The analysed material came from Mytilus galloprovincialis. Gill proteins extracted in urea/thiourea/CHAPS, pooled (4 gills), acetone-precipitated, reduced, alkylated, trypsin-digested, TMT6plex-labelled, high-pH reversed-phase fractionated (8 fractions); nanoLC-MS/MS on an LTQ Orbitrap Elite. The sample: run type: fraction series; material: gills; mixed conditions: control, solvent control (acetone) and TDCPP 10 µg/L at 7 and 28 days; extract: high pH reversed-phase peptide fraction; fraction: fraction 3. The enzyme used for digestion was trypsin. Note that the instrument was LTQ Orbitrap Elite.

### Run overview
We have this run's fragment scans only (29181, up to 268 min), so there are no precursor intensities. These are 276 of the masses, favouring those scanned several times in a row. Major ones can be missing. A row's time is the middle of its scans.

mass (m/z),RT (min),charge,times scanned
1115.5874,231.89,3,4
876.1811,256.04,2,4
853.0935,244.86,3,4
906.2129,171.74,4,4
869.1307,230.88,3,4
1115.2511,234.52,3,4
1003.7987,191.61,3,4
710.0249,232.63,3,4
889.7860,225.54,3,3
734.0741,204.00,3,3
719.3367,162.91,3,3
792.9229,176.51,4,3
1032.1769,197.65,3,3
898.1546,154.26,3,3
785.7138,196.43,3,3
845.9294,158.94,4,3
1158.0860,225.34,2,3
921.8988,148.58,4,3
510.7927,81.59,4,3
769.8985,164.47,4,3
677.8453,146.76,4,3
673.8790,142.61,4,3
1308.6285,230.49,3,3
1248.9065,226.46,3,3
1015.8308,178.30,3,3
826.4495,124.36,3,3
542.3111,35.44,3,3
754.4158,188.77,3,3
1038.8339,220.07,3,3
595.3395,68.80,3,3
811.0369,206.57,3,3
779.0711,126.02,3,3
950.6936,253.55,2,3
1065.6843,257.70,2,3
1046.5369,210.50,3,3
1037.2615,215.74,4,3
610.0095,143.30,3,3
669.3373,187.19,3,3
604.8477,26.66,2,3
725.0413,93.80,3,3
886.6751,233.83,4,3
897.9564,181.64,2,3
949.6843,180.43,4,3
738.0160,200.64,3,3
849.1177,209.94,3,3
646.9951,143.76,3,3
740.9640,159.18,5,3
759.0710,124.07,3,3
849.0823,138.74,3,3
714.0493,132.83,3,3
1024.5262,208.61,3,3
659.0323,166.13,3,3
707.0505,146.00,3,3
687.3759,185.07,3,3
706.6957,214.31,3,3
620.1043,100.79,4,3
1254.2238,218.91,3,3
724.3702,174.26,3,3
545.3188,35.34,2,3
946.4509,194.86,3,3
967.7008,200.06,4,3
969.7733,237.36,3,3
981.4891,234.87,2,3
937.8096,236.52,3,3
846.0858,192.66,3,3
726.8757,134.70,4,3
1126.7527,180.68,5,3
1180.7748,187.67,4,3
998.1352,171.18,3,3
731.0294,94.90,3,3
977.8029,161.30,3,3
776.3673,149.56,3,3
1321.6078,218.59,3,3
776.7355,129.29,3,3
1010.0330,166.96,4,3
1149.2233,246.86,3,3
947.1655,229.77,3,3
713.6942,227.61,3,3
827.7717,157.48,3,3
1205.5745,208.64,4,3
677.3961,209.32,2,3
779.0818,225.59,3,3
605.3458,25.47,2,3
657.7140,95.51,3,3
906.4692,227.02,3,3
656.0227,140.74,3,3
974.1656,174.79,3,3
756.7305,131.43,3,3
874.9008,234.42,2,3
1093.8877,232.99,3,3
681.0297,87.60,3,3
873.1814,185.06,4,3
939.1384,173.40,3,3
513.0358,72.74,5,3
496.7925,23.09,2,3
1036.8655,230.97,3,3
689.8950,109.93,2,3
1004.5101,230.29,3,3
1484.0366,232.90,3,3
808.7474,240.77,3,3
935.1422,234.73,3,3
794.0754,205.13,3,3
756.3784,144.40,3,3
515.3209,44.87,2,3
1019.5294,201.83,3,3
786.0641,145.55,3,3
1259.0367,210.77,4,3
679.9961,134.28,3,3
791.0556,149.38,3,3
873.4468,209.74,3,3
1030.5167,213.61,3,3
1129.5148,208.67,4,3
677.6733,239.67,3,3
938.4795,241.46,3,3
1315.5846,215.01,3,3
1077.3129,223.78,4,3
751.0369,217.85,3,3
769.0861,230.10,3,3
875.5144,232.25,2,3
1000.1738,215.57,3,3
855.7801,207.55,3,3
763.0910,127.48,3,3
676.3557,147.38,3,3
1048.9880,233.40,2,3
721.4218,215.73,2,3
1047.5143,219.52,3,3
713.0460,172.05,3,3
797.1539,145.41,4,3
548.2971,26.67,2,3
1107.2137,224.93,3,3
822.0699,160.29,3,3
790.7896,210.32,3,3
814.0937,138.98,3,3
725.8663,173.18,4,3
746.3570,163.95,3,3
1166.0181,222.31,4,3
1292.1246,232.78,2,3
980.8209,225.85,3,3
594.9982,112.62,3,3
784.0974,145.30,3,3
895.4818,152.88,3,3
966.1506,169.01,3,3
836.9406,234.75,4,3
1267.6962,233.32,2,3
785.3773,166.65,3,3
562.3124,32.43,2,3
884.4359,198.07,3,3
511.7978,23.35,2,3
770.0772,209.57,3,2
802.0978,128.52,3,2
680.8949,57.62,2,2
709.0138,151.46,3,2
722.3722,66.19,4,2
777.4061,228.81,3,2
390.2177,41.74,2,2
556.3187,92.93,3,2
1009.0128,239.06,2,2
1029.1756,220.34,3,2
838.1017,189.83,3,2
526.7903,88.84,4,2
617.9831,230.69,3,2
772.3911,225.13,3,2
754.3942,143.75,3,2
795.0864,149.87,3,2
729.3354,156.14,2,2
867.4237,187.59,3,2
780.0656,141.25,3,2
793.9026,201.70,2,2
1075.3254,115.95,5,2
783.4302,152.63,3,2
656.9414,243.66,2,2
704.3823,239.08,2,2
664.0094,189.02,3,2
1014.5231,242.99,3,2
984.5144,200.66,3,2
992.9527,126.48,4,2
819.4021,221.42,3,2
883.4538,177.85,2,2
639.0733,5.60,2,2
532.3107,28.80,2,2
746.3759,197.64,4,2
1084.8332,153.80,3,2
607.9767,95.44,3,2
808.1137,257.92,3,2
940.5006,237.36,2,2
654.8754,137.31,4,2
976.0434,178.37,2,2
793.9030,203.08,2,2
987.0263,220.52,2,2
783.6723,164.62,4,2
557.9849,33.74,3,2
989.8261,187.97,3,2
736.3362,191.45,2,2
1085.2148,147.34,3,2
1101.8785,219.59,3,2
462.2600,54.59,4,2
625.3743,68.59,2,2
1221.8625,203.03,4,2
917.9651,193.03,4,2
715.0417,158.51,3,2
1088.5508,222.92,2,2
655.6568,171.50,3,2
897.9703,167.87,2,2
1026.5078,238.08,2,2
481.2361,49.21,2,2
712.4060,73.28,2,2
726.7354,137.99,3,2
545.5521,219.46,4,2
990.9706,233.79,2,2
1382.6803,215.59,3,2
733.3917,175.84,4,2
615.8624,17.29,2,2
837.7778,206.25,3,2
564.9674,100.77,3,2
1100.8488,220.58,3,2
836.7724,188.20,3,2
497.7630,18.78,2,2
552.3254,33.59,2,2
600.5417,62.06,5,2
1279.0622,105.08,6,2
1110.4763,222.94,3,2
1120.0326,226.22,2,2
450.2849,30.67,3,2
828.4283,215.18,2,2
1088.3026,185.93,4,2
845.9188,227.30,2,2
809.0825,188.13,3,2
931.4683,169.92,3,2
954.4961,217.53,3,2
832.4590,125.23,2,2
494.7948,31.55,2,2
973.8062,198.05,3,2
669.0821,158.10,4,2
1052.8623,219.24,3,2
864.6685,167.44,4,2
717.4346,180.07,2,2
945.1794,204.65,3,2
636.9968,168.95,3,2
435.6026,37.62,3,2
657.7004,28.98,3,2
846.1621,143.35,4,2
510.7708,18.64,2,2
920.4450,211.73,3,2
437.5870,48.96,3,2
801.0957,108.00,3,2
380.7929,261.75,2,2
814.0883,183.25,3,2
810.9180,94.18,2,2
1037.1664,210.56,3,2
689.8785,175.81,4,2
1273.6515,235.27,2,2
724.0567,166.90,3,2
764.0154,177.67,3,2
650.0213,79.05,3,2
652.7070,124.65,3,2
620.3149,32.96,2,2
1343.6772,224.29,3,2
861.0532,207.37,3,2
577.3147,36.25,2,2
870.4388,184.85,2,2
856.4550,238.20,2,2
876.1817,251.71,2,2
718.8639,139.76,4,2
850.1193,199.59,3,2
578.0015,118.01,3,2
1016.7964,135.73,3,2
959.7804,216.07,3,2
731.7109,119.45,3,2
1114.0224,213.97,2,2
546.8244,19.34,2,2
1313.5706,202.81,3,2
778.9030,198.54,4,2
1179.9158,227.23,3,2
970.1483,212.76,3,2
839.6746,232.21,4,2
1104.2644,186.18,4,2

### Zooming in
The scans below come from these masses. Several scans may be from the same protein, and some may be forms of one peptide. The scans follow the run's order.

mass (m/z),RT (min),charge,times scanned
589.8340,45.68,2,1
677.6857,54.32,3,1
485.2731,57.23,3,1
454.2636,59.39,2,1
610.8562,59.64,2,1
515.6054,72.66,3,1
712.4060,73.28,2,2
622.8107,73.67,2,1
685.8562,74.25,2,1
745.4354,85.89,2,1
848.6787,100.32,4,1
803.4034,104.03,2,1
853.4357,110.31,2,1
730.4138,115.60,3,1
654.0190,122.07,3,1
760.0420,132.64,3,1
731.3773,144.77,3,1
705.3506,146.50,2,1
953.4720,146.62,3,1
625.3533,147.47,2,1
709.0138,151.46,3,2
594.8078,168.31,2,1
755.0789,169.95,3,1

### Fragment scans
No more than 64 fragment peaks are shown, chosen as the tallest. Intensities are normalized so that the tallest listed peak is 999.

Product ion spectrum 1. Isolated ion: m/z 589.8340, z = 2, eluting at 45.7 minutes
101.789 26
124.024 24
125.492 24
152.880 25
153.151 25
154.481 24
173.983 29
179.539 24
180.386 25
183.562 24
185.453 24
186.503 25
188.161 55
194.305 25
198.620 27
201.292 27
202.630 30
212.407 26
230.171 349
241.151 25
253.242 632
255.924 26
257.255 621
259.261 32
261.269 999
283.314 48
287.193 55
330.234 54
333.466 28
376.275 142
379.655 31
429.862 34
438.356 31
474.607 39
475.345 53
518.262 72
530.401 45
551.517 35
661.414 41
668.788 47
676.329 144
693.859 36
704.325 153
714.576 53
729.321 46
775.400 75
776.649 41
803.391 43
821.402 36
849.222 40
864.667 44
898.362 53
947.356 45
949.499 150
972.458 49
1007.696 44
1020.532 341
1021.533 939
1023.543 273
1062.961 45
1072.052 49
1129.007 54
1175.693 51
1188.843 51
Suggested sequence: [+229.1629]-GAC[+57.0215]GEVK[+229.1629]
How sure: 0.80
Next best: something unlisted (0.20)
Ion assignments: tag ion (230.171); b5 (704.325); a5 (676.329); y1 (376.275); a6 (775.400); b3 (518.262); b1 (287.193); a2 (330.234); y2 (475.345); b6 (803.391); y4 (661.414)

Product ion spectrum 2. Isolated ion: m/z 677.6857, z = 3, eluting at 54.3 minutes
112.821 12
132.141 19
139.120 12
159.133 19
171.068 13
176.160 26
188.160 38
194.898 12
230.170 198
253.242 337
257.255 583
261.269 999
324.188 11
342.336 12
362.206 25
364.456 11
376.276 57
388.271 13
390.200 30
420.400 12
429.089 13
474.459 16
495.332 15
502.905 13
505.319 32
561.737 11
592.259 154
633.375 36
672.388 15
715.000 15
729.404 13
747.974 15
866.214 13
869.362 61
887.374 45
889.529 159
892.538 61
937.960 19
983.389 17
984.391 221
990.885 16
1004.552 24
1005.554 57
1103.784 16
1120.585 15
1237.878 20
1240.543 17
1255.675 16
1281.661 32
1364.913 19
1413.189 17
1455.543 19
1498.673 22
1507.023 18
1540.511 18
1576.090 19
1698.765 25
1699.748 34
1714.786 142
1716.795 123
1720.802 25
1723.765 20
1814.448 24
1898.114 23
Suggested sequence: [+229.1629]-C[+57.0215]SDYNN[+0.9840]GK[+229.1629]QEK[+229.1629]
How sure: 0.80
Next best: something unlisted (0.20)
Ion assignments: b6 (984.391); tag ion (230.170); b3 (592.259); b5 (869.362); y1 (376.276); y3 (633.375); y2 (505.319); b1 (390.200); a1 (362.206)

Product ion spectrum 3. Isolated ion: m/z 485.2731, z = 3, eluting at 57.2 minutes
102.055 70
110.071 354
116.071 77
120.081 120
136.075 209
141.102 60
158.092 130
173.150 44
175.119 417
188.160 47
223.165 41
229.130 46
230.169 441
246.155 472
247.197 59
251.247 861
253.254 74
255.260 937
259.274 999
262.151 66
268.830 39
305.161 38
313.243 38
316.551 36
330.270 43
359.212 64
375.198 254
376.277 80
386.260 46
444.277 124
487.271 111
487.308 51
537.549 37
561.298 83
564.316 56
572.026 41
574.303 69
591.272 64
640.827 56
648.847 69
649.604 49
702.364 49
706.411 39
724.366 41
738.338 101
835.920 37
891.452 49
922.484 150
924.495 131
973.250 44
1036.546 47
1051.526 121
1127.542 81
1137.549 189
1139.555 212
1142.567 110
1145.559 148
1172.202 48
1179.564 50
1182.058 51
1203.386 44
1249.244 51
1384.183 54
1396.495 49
Suggested sequence: [+229.1629]-EK[+229.1629]FTDEAR
How sure: 0.99
Ion assignments: y2 (246.155); tag ion (230.169); y1 (175.119); y3 (375.198); y1-NH3 (158.092); imm. F (120.081); y6 (738.338); imm. E (102.055); b1 (359.212); y5 (591.272); y2-NH3 (229.130)

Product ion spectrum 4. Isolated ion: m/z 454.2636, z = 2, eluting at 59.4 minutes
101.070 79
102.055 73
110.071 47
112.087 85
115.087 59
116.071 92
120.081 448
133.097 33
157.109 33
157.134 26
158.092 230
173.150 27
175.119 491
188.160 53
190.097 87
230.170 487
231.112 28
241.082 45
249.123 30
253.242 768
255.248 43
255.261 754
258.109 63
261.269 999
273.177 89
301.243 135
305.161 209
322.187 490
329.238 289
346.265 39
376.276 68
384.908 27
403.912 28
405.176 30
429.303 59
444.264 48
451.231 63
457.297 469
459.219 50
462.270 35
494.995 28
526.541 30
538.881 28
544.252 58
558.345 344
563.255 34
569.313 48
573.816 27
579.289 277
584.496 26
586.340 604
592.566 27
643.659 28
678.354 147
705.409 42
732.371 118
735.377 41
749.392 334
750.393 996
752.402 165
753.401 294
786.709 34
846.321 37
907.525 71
Suggested sequence: no confident match

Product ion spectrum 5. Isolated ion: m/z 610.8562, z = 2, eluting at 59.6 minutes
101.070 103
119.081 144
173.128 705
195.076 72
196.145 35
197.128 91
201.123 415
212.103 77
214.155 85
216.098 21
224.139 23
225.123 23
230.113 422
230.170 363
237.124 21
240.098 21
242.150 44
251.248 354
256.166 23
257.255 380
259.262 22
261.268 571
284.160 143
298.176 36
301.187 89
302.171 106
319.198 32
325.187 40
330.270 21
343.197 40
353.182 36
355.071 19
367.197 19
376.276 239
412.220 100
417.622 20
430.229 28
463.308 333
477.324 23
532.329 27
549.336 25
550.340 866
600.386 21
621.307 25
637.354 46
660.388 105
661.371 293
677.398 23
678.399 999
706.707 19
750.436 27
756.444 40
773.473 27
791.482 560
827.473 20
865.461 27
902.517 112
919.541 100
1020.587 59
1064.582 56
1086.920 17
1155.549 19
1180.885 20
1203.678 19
Suggested sequence: SITQIQSSK[+229.1629]
How sure: 0.99
Ion assignments: y4 (678.399); y3 (550.340); a2 (173.128); y5 (791.482); internal TQ (230.113); b2 (201.123); tag ion (230.170); y2 (463.308); y4-NH3 (661.371); y1 (376.276); b3-H2O (284.160); y6-NH3 (902.517); b3 (302.171); y4-H2O (660.388); imm. Q (101.070); b4-H2O (412.220); y6 (919.541); internal QI-CO (214.155); internal TQ-H2O (212.103); y7 (1020.587); internal QI (242.150); internal ITQ-H2O (325.187); internal ITQ (343.197); b4 (430.229); y3-H2O (532.329); y5-H2O (773.473); internal QS (216.098)

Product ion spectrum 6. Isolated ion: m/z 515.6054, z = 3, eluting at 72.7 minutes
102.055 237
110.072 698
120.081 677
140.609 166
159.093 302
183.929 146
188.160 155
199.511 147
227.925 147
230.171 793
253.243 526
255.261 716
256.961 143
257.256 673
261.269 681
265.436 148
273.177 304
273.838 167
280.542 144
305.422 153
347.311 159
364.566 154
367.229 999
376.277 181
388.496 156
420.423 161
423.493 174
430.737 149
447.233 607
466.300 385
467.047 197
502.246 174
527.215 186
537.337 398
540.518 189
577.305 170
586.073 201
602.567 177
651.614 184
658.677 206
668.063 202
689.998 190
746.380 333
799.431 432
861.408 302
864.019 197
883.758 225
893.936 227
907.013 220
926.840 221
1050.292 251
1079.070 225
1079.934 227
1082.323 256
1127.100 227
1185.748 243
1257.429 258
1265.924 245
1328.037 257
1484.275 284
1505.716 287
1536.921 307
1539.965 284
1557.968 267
Suggested sequence: [+229.1629]-HVAFDAEVSANR
How sure: 0.99
Ion assignments: b1 (367.229); tag ion (230.171); imm. H (110.072); imm. F (120.081); y4 (447.233); b5 (799.431); b3 (537.337); b2 (466.300); y7 (746.380); y8 (861.408); imm. E (102.055)

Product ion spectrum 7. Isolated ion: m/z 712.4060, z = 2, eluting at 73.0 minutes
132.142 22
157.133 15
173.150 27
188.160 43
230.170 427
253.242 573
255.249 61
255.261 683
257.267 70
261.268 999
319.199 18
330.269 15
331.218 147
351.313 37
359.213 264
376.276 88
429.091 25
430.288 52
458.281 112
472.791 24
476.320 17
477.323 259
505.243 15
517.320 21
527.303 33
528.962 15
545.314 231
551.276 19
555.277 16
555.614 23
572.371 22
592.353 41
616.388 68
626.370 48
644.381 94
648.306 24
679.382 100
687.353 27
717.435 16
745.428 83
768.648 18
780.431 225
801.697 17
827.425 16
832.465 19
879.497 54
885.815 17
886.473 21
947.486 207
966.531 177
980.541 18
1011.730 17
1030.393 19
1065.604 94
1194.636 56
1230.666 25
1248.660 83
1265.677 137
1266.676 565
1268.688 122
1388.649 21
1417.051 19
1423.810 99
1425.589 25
Suggested sequence: [+229.1629]-EVSVTSN[+0.9840]TK[+229.1629]
How sure: 0.99
Ion assignments: tag ion (230.170); b1 (359.213); y2 (477.323); b3 (545.314); y5 (780.431); b7 (947.486); y7 (966.531); a1 (331.218); b2 (458.281); y4 (679.382); p (1423.810); y8 (1065.604); b4 (644.381); y1 (376.276); b5 (745.428); a4 (616.388); y6 (879.497); a2 (430.288); b4-H2O (626.370); y3 (592.353); b3-H2O (527.303); a3 (517.320); b6 (832.465); a5 (717.435)

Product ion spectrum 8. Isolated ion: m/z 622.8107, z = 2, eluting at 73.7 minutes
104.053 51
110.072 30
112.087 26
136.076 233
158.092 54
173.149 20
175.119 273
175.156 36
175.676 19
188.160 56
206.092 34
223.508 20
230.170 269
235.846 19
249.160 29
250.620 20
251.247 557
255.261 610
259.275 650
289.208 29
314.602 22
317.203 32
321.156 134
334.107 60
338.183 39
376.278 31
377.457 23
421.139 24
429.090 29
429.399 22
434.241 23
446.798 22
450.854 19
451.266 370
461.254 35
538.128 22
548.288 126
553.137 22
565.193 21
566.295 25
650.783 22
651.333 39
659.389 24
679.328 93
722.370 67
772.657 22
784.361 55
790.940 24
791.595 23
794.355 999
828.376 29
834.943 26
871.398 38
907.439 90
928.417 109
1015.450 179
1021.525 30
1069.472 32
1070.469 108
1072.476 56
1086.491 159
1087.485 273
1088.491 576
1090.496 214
Suggested sequence: [+229.1629]-SGSSMDIYR
How sure: 0.99
Ion assignments: b6 (794.355); y3 (451.266); y1 (175.119); tag ion (230.170); imm. Y (136.076); y2-NH3 (321.156); b4 (548.288); y8 (928.417); b5 (679.328); b7 (907.439); internal SMD (334.107); y6 (784.361); y1-NH3 (158.092); imm. M (104.053); a5 (651.333); y2 (338.183); y7 (871.398); b3 (461.254); b1 (317.203); a1 (289.208); imm. R-NH3 (112.087); y4 (566.295); internal SSMD (421.139); y3-NH3 (434.241)

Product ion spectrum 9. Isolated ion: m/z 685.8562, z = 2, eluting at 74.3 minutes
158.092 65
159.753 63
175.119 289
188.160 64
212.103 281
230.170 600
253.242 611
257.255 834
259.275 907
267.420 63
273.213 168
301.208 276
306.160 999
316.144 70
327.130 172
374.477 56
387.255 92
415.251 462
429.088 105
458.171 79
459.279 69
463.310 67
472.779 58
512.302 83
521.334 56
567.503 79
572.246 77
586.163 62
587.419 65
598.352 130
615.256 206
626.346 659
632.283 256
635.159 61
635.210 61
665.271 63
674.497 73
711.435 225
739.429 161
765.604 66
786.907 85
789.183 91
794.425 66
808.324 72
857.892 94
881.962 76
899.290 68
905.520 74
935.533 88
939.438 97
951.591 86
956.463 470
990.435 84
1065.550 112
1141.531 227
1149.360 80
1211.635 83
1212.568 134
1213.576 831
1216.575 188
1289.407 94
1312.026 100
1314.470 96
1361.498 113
Suggested sequence: [+229.1629]-ANPNIPNDMR
How sure: 0.99
Ion assignments: y2 (306.160); b4 (626.346); tag ion (230.170); y8 (956.463); b2 (415.251); y1 (175.119); b1 (301.208); y5 (632.283); a5 (711.435); y5-NH3 (615.256); internal PND (327.130); a1 (273.213); b5 (739.429); a4 (598.352); b8 (1065.550); y8-NH3 (939.438); a2 (387.255); b3 (512.302); internal PNDM (458.171); y1-NH3 (158.092)

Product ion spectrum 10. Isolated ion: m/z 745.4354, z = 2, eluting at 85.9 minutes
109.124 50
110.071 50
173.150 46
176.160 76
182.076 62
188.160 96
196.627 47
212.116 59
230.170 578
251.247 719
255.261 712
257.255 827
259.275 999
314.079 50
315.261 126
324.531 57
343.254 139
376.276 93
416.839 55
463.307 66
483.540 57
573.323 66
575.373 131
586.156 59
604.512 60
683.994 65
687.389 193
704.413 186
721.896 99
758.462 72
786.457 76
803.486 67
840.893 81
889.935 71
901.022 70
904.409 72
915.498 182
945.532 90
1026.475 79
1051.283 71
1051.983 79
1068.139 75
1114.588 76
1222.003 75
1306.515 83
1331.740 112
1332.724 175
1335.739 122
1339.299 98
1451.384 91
Suggested sequence: [+229.1629]-LQESVEAQK[+229.1629]
How sure: 0.98
Ion assignments: tag ion (230.170); b4 (687.389); y4 (704.413); b6 (915.498); b1 (343.254); y3 (575.373); a1 (315.261); y1 (376.276); b5 (786.457); b8 (1114.588); a5 (758.462); y5 (803.486)

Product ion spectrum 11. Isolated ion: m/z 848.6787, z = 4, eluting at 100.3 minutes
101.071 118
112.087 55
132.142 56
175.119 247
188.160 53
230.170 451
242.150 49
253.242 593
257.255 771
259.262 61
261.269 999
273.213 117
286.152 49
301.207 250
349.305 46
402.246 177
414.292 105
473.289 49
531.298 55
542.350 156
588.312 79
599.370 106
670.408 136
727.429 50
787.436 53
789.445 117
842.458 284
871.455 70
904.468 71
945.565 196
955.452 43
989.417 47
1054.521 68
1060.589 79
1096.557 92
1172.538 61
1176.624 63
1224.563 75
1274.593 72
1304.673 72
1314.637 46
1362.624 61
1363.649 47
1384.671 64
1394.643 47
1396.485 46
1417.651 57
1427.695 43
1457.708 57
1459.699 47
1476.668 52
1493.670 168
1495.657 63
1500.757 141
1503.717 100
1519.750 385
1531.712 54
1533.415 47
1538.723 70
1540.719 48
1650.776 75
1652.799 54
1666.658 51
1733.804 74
Suggested sequence: [+229.1629]-ALQGAGDRDSNSVLQMSQEDDK[+229.1629]GEVQR
How sure: 0.99
Ion assignments: tag ion (230.170); y11 (1519.750); b7 (842.458); b1 (301.207); y1 (175.119); y6 (945.565); y3 (402.246); b3 (542.350); b13 (1500.757); b5 (670.408); imm. Q (101.071); a1 (273.213); b4 (599.370); b2 (414.292); y17++ (1096.557); y7 (1060.589); y5 (588.312); y12 (1650.776); y9 (1304.673); b15++ (871.455); b12-NH3 (1384.671); imm. R-NH3 (112.087); b6 (727.429); y2-NH3 (286.152); y6++ (473.289)

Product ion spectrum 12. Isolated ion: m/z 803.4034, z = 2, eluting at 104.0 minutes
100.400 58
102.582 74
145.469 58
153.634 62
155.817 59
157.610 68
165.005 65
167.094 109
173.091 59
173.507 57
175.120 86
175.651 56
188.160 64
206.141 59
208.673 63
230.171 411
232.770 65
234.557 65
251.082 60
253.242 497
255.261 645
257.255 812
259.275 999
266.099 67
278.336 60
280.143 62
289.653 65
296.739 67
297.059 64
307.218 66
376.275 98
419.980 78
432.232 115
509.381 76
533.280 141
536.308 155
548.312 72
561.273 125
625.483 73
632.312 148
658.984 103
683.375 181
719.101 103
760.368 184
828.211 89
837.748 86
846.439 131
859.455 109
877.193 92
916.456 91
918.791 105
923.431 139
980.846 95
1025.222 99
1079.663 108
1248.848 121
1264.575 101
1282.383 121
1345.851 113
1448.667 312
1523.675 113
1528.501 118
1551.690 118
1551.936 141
Suggested sequence: [+229.1629]-SDEAQYFC[+57.0215]K[+229.1629]
How sure: 0.99
Ion assignments: tag ion (230.171); b5 (760.368); y3 (683.375); y2 (536.308); b4 (632.312); a3 (533.280); b6 (923.431); y4 (846.439); b3 (561.273); b2 (432.232); y1 (376.275)

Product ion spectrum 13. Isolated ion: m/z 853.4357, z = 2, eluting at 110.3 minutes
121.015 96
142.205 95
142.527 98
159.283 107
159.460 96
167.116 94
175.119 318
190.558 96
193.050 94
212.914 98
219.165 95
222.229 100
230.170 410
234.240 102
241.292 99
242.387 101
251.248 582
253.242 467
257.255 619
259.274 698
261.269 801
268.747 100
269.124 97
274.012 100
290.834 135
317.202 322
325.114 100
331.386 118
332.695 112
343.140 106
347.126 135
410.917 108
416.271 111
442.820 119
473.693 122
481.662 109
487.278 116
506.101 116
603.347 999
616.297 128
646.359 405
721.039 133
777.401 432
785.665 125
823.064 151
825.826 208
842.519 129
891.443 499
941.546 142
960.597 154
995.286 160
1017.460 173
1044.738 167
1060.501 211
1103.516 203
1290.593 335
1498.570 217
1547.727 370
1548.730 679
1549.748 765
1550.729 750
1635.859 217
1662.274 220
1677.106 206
Suggested sequence: [+229.1629]-SVTEMNPDLSVER
How sure: 0.99
Ion assignments: y5 (603.347); b6 (891.443); b5 (777.401); tag ion (230.170); b4 (646.359); y11 (1290.593); b1 (317.202); y1 (175.119); y9 (1060.501); b8 (1103.516); b2 (416.271)

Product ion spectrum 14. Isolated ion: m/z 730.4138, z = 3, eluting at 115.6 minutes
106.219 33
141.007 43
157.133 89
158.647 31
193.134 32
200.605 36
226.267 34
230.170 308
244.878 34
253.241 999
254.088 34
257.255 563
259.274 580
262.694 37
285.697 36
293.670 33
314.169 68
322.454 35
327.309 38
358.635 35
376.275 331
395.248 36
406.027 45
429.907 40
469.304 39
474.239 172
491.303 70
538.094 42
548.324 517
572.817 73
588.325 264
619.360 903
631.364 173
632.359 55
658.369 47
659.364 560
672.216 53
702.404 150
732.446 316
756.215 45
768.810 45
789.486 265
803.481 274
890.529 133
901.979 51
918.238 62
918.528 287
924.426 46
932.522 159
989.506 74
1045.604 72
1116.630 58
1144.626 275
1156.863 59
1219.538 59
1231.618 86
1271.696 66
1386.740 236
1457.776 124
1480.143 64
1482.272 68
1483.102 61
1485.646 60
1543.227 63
Suggested sequence: [+229.1629]-K[+229.1629]SDEPELEAIAGDK[+229.1629]
How sure: 0.99
Ion assignments: y4 (619.360); y3 (548.324); y1 (376.275); y5 (732.446); tag ion (230.170); b4 (918.528); b6 (1144.626); y6 (803.481); b3 (789.486); b8 (1386.740); y7 (932.522); a4 (890.529); b9 (1457.776); b6++ (572.817); y8 (1045.604); y2 (491.303); internal LEA (314.169); y10 (1271.696); a6 (1116.630); b3++ (395.248)

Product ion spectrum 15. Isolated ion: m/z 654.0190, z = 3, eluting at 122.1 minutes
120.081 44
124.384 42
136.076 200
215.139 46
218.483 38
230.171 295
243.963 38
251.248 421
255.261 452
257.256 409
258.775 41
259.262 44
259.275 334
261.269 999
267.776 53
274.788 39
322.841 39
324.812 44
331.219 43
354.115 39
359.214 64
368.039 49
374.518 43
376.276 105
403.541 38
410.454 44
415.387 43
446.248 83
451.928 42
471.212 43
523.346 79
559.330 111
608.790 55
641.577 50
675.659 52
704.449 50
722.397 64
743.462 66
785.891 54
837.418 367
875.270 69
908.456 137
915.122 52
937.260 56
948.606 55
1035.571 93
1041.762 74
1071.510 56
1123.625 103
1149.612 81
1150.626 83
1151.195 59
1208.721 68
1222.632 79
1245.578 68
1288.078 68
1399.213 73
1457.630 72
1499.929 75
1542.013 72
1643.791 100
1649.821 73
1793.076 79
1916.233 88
Suggested sequence: [+229.1629]-ESIYDAYEEVRK[+229.1629]
How sure: 0.99
Ion assignments: b5 (837.418); tag ion (230.171); imm. Y (136.076); b6 (908.456); b3 (559.330); y1 (376.276); y7 (1123.625); y6-NH3 (1035.571); b2 (446.248); y4-NH3 (743.462); b4 (722.397); b1 (359.214); b7 (1071.510); a1 (331.219)

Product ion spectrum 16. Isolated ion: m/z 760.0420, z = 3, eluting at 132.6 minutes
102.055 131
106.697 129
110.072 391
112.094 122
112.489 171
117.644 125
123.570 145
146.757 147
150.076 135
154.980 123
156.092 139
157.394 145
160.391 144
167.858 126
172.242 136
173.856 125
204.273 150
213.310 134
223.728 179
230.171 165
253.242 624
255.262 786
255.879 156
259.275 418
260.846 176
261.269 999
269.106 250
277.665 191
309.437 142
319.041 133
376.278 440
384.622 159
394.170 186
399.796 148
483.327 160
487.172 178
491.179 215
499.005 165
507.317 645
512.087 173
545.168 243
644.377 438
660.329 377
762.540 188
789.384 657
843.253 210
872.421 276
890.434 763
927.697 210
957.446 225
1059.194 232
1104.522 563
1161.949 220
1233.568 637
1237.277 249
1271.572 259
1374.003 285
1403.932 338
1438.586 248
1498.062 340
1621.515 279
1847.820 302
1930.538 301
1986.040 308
Suggested sequence: [+229.1629]-DVSEETVDELC[+57.0215]QHMK[+229.1629]
How sure: 0.99
Ion assignments: b6 (890.434); b5 (789.384); y2 (507.317); b9 (1233.568); b8 (1104.522); y1 (376.278); y3 (644.377); imm. H (110.072); b6-H2O (872.421); tag ion (230.171); imm. E (102.055)

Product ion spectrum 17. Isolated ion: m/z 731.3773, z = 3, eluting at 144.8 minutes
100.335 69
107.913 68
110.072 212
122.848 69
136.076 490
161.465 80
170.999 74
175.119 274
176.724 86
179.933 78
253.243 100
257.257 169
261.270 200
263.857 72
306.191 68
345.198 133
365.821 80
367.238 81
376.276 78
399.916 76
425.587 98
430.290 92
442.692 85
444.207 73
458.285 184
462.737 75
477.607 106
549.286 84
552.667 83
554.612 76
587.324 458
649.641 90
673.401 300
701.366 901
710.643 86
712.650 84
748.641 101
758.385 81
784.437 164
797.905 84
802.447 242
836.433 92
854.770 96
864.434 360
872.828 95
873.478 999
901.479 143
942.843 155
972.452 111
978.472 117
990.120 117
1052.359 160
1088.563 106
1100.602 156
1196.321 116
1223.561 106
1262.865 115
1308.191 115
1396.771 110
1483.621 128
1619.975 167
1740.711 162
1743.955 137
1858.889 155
Suggested sequence: [+229.1629]-DIENYNNNIAELGSLQR
How sure: 0.99
Ion assignments: y8 (873.478); b4 (701.366); imm. Y (136.076); b3 (587.324); b5 (864.434); y6 (673.401); y1 (175.119); y7 (802.447); b2 (458.285); y7-H2O (784.437); y10 (1100.602); b1 (345.198); b6 (978.472); a2 (430.290); a5 (836.433)

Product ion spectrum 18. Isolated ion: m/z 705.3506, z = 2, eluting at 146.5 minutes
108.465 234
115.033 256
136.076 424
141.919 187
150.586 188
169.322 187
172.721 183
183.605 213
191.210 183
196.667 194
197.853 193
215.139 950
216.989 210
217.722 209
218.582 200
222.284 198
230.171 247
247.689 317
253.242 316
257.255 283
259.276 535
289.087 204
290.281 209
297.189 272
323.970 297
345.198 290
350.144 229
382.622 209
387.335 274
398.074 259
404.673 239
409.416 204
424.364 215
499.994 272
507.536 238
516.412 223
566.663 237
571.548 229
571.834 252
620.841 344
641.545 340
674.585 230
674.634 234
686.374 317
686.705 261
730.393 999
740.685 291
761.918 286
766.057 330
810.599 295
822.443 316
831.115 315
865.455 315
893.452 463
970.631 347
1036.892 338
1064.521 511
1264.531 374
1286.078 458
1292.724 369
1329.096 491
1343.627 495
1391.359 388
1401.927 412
Suggested sequence: [+229.1629]-DLGTNYGNMPV
How sure: 0.99
Ion assignments: b5 (730.393); y2 (215.139); b8 (1064.521); b6 (893.452); imm. Y (136.076); b1 (345.198); tag ion (230.171)

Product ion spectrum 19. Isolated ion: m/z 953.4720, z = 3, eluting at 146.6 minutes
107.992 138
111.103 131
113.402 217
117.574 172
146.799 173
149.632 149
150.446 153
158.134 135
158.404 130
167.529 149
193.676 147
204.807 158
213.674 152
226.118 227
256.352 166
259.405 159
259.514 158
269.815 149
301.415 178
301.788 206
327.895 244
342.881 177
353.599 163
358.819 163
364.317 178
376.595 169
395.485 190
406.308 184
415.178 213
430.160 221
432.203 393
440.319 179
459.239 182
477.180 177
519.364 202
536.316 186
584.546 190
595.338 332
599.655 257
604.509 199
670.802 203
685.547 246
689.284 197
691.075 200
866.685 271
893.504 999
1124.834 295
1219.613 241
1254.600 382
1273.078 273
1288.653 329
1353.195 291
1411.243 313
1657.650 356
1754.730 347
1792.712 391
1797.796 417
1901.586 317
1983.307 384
Suggested sequence: [+229.1629]-HVEIGQPAGLDEEFGEQVYVPC[+57.0215]R
How sure: 0.60
Next best: something unlisted (0.40)
Ion assignments: b6 (893.504); y15 (1797.796); y3 (432.203); y10 (1254.600); b3 (595.338); y3-NH3 (415.178)

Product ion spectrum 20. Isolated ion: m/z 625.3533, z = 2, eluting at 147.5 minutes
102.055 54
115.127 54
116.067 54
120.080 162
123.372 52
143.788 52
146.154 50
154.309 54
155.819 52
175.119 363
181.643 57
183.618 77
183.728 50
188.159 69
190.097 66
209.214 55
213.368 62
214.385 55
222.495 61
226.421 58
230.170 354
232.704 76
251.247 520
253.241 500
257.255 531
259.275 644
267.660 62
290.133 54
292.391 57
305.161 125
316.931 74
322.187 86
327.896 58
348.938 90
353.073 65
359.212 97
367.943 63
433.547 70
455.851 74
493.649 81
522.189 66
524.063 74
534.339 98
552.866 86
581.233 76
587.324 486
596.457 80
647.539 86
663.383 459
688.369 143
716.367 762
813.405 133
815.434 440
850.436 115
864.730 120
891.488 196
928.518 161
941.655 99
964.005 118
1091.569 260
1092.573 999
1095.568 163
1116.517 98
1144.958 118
Suggested sequence: [+229.1629]-ELDEVLFR
How sure: 0.99
Ion assignments: b4 (716.367); b3 (587.324); y5 (663.383); b5 (815.434); y1 (175.119); tag ion (230.170); y7 (891.488); imm. F (120.080); b6 (928.518); a4 (688.369); y2-NH3 (305.161); y4 (534.339); b1 (359.212); y2 (322.187); imm. E (102.055)

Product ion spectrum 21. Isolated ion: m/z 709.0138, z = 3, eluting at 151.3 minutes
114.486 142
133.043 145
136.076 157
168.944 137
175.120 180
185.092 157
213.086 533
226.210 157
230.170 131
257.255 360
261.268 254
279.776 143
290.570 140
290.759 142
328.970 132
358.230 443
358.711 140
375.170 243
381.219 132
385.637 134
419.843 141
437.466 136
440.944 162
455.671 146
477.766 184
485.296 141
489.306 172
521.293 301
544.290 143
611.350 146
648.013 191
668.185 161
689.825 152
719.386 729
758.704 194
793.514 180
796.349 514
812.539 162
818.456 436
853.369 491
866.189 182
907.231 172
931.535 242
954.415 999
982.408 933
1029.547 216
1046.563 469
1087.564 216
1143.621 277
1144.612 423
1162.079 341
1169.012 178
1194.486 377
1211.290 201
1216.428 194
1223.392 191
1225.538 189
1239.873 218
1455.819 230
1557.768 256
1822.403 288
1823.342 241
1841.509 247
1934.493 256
Suggested sequence: [+229.1629]-QYC[+57.0215]DGEPDIVTC[+57.0215]LVAR
How sure: 0.99
Ion assignments: a6 (954.415); b6 (982.408); y6 (719.386); b4 (796.349); b5 (853.369); y9 (1046.563); b1 (358.230); y7 (818.456); b8 (1194.486); b2 (521.293); y10 (1143.621); internal TC[+57.0215]L (375.170); y8 (931.535); y9-NH3 (1029.547); y1 (175.120); imm. Y (136.076); imm. C(cam) (133.043); tag ion (230.170)

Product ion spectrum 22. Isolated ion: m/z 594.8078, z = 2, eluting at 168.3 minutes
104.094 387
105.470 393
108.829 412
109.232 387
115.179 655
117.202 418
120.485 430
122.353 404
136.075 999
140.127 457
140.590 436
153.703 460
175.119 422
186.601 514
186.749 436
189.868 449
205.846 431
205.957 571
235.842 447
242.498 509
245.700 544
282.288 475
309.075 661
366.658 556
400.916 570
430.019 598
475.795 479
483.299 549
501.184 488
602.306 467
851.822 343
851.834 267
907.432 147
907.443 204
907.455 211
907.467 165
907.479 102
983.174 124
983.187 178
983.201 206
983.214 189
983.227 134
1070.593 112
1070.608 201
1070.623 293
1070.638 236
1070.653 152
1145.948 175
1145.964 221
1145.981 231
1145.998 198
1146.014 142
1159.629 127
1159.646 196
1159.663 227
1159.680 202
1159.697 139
Suggested sequence: no peptide assigned

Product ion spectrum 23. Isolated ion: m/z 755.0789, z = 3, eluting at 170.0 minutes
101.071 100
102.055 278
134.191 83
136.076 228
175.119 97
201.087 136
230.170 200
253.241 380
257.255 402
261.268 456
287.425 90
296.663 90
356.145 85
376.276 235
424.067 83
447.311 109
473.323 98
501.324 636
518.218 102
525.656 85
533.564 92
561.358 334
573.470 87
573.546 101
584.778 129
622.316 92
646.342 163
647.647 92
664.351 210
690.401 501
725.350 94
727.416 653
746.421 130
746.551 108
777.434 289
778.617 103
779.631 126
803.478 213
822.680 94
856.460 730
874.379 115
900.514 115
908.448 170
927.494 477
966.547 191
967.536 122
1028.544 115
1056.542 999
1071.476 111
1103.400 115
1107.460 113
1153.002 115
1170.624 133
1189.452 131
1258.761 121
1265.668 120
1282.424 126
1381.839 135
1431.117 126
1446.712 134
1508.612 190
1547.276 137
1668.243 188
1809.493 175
Suggested sequence: [+229.1629]-GLTPEEAELQYLENAK[+229.1629]
How sure: 0.99
Ion assignments: b8 (1056.542); b6 (856.460); b5 (727.416); b3 (501.324); y4 (690.401); b7 (927.494); y3 (561.358); imm. E (102.055); y1 (376.276); imm. Y (136.076); y5 (803.478); tag ion (230.170); y6 (966.547); internal EA (201.087); a8 (1028.544); y2 (447.311); imm. Q (101.071); a3 (473.323); internal PEE (356.145)

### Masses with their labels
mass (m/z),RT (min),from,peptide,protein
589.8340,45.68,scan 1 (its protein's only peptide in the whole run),[+229.1629]-GAC[+57.0215]GEVK[+229.1629] (uncertain),"Serine/threonine-protein kinase Chk2 (A0A8B6BTP5), if the peptide is right (rests on one peptide)"
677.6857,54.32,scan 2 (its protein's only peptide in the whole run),[+229.1629]-C[+57.0215]SDYNN[+0.9840]GK[+229.1629]QEK[+229.1629] (uncertain),"Uncharacterized protein (A0A8B6BE56), if the peptide is right (rests on one peptide)"
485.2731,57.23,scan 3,[+229.1629]-EK[+229.1629]FTDEAR,ADF-H domain-containing protein (A0A8B6CEA7)
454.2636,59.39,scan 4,not assigned,-
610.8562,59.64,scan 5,SITQIQSSK[+229.1629],Link domain-containing protein (A0A8B6BRW7)
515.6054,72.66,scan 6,[+229.1629]-HVAFDAEVSANR,Spectrin beta (A0A8B6ERW8)
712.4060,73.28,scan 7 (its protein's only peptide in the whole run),[+229.1629]-EVSVTSN[+0.9840]TK[+229.1629],"Malate dehydrogenase, cytoplasmic (A0A8B6C578) (rests on one peptide)"
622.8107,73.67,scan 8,[+229.1629]-SGSSMDIYR,NADH dehydrogenase (Ubiquinone) 1 alpha subcomplex subunit 8 (A0A8B6DFL9)
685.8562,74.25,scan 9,[+229.1629]-ANPNIPNDMR,Fumarylacetoacetase-like C-terminal domain-containing protein (A0A8B6EHT6)
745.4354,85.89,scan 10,[+229.1629]-LQESVEAQK[+229.1629],Spectrin beta (A0A8B6ERW8)
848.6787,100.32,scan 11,[+229.1629]-ALQGAGDRDSNSVLQMSQEDDK[+229.1629]GEVQR,Golgi apparatus protein 1 (A0A8B6HJY5)
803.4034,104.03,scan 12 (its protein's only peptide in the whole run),[+229.1629]-SDEAQYFC[+57.0215]K[+229.1629],Heparan sulfate proteoglycan 2 (Perlecan) (A0A8B6D4G6) (rests on one peptide)
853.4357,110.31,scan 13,[+229.1629]-SVTEMNPDLSVER,Erythrocyte membrane protein band 4.1 (A0A8B6FT17)
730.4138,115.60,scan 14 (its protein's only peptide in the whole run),[+229.1629]-K[+229.1629]SDEPELEAIAGDK[+229.1629],Uncharacterized protein (A0A8B6FYG0) (rests on one peptide)
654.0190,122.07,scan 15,[+229.1629]-ESIYDAYEEVRK[+229.1629],ADF-H domain-containing protein (A0A8B6CEA7)
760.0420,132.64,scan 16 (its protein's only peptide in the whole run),[+229.1629]-DVSEETVDELC[+57.0215]QHMK[+229.1629],Uncharacterized protein (A0A8B6FBQ4) (rests on one peptide)
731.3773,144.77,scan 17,[+229.1629]-DIENYNNNIAELGSLQR,Spectrin beta (A0A8B6ERW8)
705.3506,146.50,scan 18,[+229.1629]-DLGTNYGNMPV,NADH dehydrogenase (Ubiquinone) 1 alpha subcomplex subunit 8 (A0A8B6DFL9)
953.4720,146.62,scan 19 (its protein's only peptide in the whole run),[+229.1629]-HVEIGQPAGLDEEFGEQVYVPC[+57.0215]R (uncertain),"Uncharacterized protein (A0A8B6BMQ0), if the peptide is right (rests on one peptide)"
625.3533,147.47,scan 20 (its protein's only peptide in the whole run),[+229.1629]-ELDEVLFR,IQ motif and ankyrin repeat domain-containing protein (A0A8B6H684) (rests on one peptide)
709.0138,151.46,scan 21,[+229.1629]-QYC[+57.0215]DGEPDIVTC[+57.0215]LVAR,Golgi apparatus protein 1 (A0A8B6HJY5)
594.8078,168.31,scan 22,not assigned,-
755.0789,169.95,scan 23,[+229.1629]-GLTPEEAELQYLENAK[+229.1629],Erythrocyte membrane protein band 4.1 (A0A8B6FT17)

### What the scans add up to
- Scans 3 and 15: 2 peptides of ADF-H domain-containing protein (MGAL_10B009277, A0A8B6CEA7). These scans cover residues 7-18 and 50-57 of its 81 residues.
- Scans 6, 10 and 17: 3 peptides of Spectrin beta (MGAL_10B013997, A0A8B6ERW8). These scans cover residues 962-973, 1234-1242 and 1286-1302 of its 1383 residues.
- Scans 8 and 18: 2 peptides of NADH dehydrogenase (Ubiquinone) 1 alpha subcomplex subunit 8 (MGAL_10B040702, A0A8B6DFL9). These scans cover residues 49-57 and 120-130 of its 130 residues.
- Scans 11 and 21: 2 peptides of Golgi apparatus protein 1 (MGAL_10B091160, A0A8B6HJY5). These scans cover residues 895-910 and 1027-1053 of its 1202 residues.
- Scans 13 and 23: 2 peptides of Erythrocyte membrane protein band 4.1 (MGAL_10B088101, A0A8B6FT17). These scans cover residues 362-377 and 988-1000 of its 1012 residues.